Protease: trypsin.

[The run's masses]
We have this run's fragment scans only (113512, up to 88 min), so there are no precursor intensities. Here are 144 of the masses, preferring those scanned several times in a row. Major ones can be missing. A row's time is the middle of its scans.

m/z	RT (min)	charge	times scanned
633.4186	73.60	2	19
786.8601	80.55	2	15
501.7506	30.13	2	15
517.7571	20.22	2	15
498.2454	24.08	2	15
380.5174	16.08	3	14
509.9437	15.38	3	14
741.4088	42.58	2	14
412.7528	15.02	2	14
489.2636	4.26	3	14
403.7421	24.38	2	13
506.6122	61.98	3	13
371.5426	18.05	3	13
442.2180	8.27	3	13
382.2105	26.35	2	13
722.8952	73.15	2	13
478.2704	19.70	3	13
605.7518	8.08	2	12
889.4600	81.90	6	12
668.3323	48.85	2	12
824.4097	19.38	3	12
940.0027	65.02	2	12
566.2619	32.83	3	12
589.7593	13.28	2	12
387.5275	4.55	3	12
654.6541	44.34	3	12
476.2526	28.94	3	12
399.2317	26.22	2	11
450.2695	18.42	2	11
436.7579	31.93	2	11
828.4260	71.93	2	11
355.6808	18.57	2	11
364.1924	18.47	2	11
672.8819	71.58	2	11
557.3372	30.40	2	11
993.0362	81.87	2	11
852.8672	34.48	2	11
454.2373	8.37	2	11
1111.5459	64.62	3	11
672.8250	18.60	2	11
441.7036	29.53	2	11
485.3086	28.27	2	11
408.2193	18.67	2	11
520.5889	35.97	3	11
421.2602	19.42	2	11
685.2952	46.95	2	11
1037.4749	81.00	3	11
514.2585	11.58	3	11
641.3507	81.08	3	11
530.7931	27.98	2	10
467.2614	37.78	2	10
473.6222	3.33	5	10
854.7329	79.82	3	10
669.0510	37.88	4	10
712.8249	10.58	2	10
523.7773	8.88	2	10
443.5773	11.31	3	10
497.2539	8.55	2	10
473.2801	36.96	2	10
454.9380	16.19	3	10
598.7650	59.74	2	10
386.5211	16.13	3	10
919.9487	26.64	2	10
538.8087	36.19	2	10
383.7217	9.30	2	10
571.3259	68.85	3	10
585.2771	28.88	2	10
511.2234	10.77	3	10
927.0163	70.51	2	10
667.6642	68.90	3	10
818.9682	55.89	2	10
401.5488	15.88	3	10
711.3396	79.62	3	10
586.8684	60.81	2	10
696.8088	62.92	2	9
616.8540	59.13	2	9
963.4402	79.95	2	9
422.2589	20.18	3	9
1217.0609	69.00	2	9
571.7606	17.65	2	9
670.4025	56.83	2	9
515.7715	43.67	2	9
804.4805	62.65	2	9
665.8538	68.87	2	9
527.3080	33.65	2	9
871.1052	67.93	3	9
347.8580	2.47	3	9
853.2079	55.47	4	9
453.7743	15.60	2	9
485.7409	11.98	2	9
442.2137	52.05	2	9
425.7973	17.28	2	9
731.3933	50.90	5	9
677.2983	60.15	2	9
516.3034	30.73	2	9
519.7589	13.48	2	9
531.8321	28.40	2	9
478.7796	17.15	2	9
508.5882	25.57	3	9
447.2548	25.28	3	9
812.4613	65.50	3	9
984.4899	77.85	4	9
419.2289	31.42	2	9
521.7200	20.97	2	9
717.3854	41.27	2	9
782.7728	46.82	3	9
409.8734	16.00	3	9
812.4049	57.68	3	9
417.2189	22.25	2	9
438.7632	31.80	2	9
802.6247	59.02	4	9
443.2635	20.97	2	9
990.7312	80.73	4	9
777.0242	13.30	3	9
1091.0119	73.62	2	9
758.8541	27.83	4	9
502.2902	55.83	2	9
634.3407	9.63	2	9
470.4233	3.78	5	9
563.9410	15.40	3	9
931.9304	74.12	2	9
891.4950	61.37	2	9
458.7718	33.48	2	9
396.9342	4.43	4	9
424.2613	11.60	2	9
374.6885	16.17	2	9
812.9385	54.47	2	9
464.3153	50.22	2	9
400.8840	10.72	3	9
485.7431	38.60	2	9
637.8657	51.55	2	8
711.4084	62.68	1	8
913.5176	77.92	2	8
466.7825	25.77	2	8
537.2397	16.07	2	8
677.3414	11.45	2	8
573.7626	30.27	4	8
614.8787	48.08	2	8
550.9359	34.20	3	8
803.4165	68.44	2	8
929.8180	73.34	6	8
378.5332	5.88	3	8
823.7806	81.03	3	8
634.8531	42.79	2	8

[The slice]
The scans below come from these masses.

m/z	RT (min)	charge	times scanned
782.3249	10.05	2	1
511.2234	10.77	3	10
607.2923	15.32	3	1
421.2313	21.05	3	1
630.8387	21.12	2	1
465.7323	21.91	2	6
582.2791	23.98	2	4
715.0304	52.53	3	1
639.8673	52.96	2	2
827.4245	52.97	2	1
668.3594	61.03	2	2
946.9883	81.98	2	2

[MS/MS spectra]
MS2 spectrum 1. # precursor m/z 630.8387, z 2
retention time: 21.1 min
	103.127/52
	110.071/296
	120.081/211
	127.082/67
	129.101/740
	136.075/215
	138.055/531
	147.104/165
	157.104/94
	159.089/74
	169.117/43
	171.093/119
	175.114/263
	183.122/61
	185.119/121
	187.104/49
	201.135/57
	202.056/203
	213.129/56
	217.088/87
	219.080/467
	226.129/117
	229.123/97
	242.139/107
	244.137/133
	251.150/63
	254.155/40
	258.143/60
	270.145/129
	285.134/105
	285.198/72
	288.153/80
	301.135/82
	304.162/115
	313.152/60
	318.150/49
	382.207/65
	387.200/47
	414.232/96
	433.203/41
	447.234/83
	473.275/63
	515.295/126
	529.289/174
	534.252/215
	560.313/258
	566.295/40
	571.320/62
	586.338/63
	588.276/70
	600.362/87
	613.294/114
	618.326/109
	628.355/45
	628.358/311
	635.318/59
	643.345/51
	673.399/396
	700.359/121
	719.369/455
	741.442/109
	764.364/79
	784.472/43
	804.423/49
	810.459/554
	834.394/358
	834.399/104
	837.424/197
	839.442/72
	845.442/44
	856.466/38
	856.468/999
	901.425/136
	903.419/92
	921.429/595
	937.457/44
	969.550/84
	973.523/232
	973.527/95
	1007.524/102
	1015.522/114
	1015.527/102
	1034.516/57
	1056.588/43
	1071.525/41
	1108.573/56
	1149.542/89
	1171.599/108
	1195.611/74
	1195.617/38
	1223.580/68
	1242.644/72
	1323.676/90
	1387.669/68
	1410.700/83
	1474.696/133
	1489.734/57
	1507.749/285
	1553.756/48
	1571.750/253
Possible identities: {"SSIYHLLANSR": 0.99}
Fragment matches:
110.071 H immonium
136.075 Y immonium
244.137 y2-H2O
270.145 b3-H2O
288.153 b3
433.203 b4-H2O
447.234 y4
560.313 y5
588.276 b5
673.399 y6
810.459 y7
973.523 y8

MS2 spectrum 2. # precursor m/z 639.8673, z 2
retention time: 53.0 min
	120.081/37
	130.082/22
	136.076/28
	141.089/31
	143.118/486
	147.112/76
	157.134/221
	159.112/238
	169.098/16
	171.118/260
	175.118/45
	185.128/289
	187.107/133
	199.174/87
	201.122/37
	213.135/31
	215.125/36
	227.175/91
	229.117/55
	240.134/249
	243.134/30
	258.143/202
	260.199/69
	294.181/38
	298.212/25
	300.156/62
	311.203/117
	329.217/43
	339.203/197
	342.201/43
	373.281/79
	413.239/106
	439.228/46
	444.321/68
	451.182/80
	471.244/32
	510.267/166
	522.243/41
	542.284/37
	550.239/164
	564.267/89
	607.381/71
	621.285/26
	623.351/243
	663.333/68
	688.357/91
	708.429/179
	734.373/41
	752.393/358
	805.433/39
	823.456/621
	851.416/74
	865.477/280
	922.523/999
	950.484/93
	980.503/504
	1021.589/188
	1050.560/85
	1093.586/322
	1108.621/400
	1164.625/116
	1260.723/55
Possible identities: {"GLSVVDTYALLK": 0.99}
Fragment matches:
136.076 Y immonium
143.118 a2
147.112 y1
159.112 internal SV-CO
169.098 internal SV-H2O
187.107 internal SV
201.122 internal LS
227.175 internal LL
240.134 b3-H2O
258.143 b3
260.199 y2
339.203 b4-H2O
373.281 y3
444.321 y4
451.182 internal DTYA
607.381 y5
708.429 y6
805.433 y7-H2O
823.456 y7
922.523 y8
1021.589 y9
1108.621 y10
Looks chimeric with: LALDIEIATYR, charge 2, m/z 639.36; its peaks: y1 175.118, b2 185.128, b3 298.212, b4 413.239, y3 439.228, y4 510.267, y5 623.351, y6 752.393, y7 865.477, y8 980.503, y9 1093.586, y10 1164.625

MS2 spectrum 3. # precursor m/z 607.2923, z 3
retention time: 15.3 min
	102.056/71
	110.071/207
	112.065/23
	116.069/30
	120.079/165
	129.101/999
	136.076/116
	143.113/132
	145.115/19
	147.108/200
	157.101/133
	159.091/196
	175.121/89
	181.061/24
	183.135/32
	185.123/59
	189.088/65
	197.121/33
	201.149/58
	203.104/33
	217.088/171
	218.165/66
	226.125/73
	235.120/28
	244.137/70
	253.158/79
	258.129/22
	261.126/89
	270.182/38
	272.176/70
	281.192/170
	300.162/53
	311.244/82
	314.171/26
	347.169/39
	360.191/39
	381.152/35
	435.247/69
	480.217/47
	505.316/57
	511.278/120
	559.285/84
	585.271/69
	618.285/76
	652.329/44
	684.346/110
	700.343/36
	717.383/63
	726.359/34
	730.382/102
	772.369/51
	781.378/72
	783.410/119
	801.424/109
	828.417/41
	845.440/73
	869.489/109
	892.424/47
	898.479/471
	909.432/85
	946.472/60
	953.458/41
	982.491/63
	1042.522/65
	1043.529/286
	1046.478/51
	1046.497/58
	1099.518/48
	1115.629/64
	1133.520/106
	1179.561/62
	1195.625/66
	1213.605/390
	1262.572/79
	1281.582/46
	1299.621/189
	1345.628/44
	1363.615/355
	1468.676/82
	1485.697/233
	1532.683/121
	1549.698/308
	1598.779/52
Possible identities: {"GVIWTESHQESSM[+15.9949]LAK isolated at M+1": 0.99}
Fragment matches:
102.056 E immonium
110.071 H immonium
129.101 a2
159.091 W immonium
270.182 b3
652.329 y6
717.383 y7-CH4SO
781.378 y7
845.440 y8-CH4SO
892.424 b8-H2O
909.432 y8
982.491 y9-CH4SO
1046.497 y9
1133.520 y10
1262.572 y11
1299.621 y12-CH4SO
1363.615 y12
1485.697 y13-CH4SO
1532.683 y13-NH3
1549.698 y13
1598.779 y14-CH4SO

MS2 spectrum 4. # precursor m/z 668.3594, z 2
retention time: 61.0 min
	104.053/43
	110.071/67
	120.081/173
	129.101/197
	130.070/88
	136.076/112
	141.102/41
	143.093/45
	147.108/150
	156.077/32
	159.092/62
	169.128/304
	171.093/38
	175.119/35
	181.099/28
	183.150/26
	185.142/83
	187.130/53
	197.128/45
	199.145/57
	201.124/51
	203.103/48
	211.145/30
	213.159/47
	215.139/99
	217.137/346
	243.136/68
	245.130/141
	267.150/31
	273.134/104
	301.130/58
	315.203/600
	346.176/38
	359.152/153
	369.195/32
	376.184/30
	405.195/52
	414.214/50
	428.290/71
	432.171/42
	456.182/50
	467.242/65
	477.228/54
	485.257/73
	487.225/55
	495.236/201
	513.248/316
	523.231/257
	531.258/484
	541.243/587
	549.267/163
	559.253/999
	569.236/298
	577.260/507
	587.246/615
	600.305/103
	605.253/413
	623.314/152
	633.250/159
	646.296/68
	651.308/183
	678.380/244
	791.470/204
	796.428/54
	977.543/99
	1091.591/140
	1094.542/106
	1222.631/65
Possible identities: {"IMNWLSYIPAK": 0.99}
Fragment matches:
104.053 M immonium
129.101 y1-H2O
136.076 Y immonium
159.092 W immonium
201.124 y2-NH3
217.137 a2
245.130 b2
315.203 y3
414.214 internal NWL
428.290 y4
432.171 internal MNW
678.380 y6
791.470 y7
977.543 y8
1091.591 y9
1222.631 y10

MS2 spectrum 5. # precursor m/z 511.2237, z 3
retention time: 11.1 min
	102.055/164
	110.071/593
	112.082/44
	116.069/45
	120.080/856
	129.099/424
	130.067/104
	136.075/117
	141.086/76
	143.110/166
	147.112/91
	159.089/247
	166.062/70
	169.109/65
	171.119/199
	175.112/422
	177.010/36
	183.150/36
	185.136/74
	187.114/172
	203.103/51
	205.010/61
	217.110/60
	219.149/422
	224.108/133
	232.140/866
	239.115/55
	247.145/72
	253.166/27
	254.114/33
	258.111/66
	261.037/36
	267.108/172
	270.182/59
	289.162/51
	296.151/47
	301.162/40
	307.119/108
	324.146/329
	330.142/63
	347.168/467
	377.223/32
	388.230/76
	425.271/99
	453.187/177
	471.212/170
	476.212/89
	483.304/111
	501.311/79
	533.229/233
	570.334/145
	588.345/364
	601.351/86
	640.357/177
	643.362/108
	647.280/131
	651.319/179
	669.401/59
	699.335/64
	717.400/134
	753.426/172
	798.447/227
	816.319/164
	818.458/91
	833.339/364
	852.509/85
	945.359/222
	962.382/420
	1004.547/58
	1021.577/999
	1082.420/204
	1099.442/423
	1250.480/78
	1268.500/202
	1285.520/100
Possible identities: {"VFWHEGENGEDGR": 0.99}
Fragment matches:
102.055 E immonium
110.071 H immonium
120.080 F immonium
219.149 a2
232.140 y2
239.115 internal HE-CO
247.145 b2
258.111 y5-H2O²⁺
267.108 internal HE
324.146 y6²⁺
330.142 y3-NH3
347.168 y3
453.187 internal WHE
471.212 internal FWH
476.212 y4
533.229 y5
647.280 y6
816.319 y8-NH3
833.339 y8
945.359 y9-NH3
962.382 y9
1082.420 y10-NH3
1099.442 y10
1268.500 y11-NH3
1285.520 y11

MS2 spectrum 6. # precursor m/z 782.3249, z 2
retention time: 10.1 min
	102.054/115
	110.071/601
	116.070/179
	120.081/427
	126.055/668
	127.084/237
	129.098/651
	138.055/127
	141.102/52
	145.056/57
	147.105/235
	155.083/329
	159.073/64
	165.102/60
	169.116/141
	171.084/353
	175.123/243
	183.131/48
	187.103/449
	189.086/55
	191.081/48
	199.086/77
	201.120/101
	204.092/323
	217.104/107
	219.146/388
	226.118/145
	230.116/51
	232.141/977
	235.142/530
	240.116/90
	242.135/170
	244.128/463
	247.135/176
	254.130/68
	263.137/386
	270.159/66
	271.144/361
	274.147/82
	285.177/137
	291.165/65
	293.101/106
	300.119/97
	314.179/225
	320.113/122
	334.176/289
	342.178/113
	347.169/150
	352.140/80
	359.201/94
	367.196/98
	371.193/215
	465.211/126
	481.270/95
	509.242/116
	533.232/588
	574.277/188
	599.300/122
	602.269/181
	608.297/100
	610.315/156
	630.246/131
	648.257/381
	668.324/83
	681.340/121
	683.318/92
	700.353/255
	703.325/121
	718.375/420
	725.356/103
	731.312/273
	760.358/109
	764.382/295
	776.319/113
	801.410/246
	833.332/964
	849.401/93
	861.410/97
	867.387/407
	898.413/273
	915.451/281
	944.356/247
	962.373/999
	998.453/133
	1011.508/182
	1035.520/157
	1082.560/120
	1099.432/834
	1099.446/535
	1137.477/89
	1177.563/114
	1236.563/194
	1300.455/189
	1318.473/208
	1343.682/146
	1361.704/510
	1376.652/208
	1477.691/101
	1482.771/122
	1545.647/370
Compared with scan 5, this peptide measures about 31.99 Da heavier. Shared peaks include scan 5's y2, y3, y5, y8, y9 and y10.
Possible identities: {"VFW[+31.9898]HEGENGEDGR": 0.85}
Fragment matches:
102.054 E immonium
110.071 H immonium
120.081 F immonium
219.146 a2
232.141 y2
347.169 y3
465.211 b3
533.232 y5
574.277 a4
602.269 b4
630.246 y6-NH3
731.312 b5
776.319 y7
833.332 y8
944.356 y9-H2O
962.373 y9
1099.446 y10

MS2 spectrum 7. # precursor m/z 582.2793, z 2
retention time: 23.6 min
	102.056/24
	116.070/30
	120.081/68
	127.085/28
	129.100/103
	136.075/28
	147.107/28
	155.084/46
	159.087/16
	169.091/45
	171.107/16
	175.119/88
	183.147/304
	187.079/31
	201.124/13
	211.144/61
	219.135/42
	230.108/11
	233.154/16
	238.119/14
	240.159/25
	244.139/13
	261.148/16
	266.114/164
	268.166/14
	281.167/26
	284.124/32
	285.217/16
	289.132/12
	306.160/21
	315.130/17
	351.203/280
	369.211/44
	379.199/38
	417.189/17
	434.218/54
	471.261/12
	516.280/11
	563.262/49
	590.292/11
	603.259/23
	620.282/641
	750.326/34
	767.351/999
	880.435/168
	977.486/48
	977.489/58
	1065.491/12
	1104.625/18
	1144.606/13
Possible identities: {"EGPIFGEQMR": 0.99}
Fragment matches:
102.056 a1
120.081 F immonium
175.119 y1
211.144 internal PI
266.114 b3-H2O
268.166 internal GPI
284.124 b3
289.132 y2-NH3
306.160 y2
315.130 internal GEQ
379.199 b4-H2O
417.189 y3-NH3
434.218 y3
563.262 y4
603.259 y5-NH3
620.282 y5
750.326 y6-NH3
767.351 y6
880.435 y7
977.486 y8

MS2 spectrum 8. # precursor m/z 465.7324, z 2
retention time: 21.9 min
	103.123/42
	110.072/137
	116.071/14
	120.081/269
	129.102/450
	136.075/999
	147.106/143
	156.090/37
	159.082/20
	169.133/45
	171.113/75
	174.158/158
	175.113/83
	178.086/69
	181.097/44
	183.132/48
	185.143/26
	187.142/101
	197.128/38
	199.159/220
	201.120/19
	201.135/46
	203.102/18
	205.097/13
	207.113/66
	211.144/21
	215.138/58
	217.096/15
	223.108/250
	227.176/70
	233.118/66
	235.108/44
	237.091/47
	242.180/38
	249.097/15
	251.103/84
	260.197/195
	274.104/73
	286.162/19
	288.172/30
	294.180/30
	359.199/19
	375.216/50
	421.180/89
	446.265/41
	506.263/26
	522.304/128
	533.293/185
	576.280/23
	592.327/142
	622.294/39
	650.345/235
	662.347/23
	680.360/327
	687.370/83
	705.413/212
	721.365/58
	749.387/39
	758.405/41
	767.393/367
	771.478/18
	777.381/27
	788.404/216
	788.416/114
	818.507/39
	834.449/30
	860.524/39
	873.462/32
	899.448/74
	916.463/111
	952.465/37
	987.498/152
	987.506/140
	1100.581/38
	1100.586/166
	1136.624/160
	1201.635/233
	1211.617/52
Possible identities: {"YSFSADLK": 0.99}
Fragment matches:
120.081 F immonium
129.102 y1-H2O
136.075 Y immonium
223.108 a2
251.103 b2
260.197 y2
274.104 internal SAD
446.265 y4
533.293 y5
662.347 y6-H2O
680.360 y6
749.387 y7-H2O
767.393 y7

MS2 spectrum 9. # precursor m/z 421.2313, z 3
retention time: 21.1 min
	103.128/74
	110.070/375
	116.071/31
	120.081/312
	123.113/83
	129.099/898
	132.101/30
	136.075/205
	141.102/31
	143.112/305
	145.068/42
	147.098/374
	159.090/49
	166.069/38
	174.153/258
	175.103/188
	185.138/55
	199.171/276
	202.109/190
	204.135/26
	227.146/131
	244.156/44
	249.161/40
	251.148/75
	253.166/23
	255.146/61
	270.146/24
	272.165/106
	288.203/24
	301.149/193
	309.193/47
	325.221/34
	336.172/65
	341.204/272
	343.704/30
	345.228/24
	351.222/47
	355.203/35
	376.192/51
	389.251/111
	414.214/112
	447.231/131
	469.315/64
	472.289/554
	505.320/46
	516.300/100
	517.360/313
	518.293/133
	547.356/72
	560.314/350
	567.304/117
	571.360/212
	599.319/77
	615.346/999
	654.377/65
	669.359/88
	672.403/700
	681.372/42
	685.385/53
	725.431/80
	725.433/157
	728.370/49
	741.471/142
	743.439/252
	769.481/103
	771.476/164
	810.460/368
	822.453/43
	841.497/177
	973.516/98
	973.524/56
Possible identities: {"SSIYHLLANSR isolated at M+1": 0.50}
Fragment matches:
110.070 H immonium
136.075 Y immonium
270.146 b3-H2O
376.192 y3
447.231 y4
560.314 y5
810.460 y7
973.524 y8

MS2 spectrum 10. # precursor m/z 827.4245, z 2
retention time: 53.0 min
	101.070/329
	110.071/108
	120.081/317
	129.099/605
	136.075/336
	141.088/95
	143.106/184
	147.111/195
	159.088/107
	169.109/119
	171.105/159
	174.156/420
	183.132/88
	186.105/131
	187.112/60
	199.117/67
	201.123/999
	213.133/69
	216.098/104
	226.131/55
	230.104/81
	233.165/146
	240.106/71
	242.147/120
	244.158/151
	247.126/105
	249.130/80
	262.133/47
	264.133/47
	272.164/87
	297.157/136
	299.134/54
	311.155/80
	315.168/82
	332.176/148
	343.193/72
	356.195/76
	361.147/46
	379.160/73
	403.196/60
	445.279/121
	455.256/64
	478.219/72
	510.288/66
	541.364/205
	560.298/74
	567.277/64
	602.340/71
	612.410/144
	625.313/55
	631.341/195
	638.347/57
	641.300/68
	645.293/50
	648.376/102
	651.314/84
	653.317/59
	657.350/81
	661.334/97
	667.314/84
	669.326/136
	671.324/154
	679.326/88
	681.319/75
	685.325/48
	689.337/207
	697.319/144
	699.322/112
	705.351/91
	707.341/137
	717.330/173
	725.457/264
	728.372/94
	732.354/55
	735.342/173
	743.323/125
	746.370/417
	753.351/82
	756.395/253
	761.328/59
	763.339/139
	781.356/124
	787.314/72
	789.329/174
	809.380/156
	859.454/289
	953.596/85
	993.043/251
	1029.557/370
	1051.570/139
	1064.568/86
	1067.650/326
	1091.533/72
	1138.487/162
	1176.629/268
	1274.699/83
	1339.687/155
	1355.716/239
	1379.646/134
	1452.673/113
Possible identities: {"VSQYFGLLN[+0.9840]ADLGQK": 0.99}
Fragment matches:
101.070 Q immonium
120.081 F immonium
136.075 Y immonium
147.111 y1
297.157 b3-H2O
315.168 b3
379.160 internal SQY
445.279 y4
560.298 y5
631.341 y6
661.334 y12-H2O²⁺
746.370 y7
859.454 y8
1029.557 y10
1176.629 y11
1339.687 y12

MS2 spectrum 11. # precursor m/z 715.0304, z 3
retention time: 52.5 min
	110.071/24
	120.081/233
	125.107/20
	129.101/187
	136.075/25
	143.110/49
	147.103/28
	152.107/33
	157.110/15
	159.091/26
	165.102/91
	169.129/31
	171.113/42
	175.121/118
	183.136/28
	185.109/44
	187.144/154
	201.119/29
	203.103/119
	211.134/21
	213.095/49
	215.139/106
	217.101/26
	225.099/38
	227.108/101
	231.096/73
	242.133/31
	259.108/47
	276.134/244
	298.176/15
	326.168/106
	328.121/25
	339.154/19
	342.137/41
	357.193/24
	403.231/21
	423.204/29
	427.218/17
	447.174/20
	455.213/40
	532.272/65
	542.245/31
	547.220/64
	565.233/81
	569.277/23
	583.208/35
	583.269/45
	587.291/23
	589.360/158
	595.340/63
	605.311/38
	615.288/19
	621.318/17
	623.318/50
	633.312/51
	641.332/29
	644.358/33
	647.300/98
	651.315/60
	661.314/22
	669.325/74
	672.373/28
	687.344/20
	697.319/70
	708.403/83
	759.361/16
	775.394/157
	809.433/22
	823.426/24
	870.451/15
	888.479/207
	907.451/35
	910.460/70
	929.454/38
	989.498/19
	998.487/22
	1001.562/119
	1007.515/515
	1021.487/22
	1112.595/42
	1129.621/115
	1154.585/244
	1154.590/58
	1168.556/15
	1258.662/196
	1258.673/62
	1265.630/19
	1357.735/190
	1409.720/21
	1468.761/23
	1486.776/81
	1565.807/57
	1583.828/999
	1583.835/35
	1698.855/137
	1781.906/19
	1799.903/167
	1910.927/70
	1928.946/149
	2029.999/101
Possible identities: {"LTETDPEVEQIIKDEIDR": 0.99}
Fragment matches:
157.110 y1-H2O
175.121 y1
187.144 a2
203.103 internal TE-CO
215.139 b2
231.096 internal TE
326.168 b3-H2O
403.231 y3
427.218 b4-H2O
447.174 internal TETD
455.213 internal PEVE
532.272 y4
542.245 b5-H2O
583.269 internal PEVEQ
621.318 y10-NH3²⁺
647.300 y5
775.394 y6
888.479 y7
1001.562 y8
1112.595 y9-NH3
1129.621 y9
1258.662 y10
1357.735 y11
1468.761 y12-H2O
1486.776 y12
1565.807 y13-H2O
1583.828 y13
1698.855 y14
1781.906 y15-H2O
1799.903 y15
1910.927 y16-H2O
1928.946 y16
2029.999 y17

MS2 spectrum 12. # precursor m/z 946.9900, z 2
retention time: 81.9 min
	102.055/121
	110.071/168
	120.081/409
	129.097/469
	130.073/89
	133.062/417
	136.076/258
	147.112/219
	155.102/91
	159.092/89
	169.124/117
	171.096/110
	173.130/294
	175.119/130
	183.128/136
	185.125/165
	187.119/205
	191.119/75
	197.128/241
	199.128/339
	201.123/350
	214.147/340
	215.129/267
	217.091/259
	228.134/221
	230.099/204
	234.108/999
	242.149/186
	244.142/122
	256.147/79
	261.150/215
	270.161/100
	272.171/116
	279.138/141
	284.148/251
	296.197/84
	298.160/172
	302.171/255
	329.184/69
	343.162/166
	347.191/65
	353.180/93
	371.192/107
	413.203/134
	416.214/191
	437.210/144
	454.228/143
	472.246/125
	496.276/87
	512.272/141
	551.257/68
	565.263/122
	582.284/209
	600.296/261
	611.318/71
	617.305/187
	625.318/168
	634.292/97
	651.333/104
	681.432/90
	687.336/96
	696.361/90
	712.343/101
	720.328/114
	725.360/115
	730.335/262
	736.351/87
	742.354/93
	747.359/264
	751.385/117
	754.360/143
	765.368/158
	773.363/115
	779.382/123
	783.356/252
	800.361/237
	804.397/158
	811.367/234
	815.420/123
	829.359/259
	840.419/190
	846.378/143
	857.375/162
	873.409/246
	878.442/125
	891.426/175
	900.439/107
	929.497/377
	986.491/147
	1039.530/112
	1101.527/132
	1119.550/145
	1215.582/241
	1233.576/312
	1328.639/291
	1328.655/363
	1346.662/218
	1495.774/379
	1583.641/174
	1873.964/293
Possible identities: {"QIETQFGSLDNLISLTN": 0.90}
Fragment matches:
102.055 E immonium
120.081 F immonium
133.062 y1
234.108 y2
242.149 b2
302.171 internal SLT
329.184 y3-H2O
343.162 internal LDN
347.191 y3
353.180 b3-H2O
371.192 b3
416.214 y4-H2O
454.228 b4-H2O
472.246 b4
582.284 b5-H2O
600.296 b5
730.335 b6-NH3
747.359 b6
804.397 b7
873.409 b8-H2O
891.426 b8
986.491 b9-H2O
1101.527 b10-H2O
1119.550 b10
1215.582 b11-H2O
1233.576 b11
1328.655 b12-H2O
1346.662 b12

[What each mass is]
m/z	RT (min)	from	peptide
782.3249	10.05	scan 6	VFW[+31.9898]HEGENGEDGR
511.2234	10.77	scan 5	VFWHEGENGEDGR
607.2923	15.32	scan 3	GVIWTESHQESSM[+15.9949]LAK isolated at M+1
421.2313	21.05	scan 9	SSIYHLLANSR isolated at M+1 (uncertain)
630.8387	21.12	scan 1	SSIYHLLANSR
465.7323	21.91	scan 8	YSFSADLK
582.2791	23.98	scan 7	EGPIFGEQMR
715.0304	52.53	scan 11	LTETDPEVEQIIKDEIDR
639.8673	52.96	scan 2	GLSVVDTYALLK
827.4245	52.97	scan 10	VSQYFGLLN[+0.9840]ADLGQK
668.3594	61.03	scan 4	IMNWLSYIPAK
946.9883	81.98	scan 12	QIETQFGSLDNLISLTN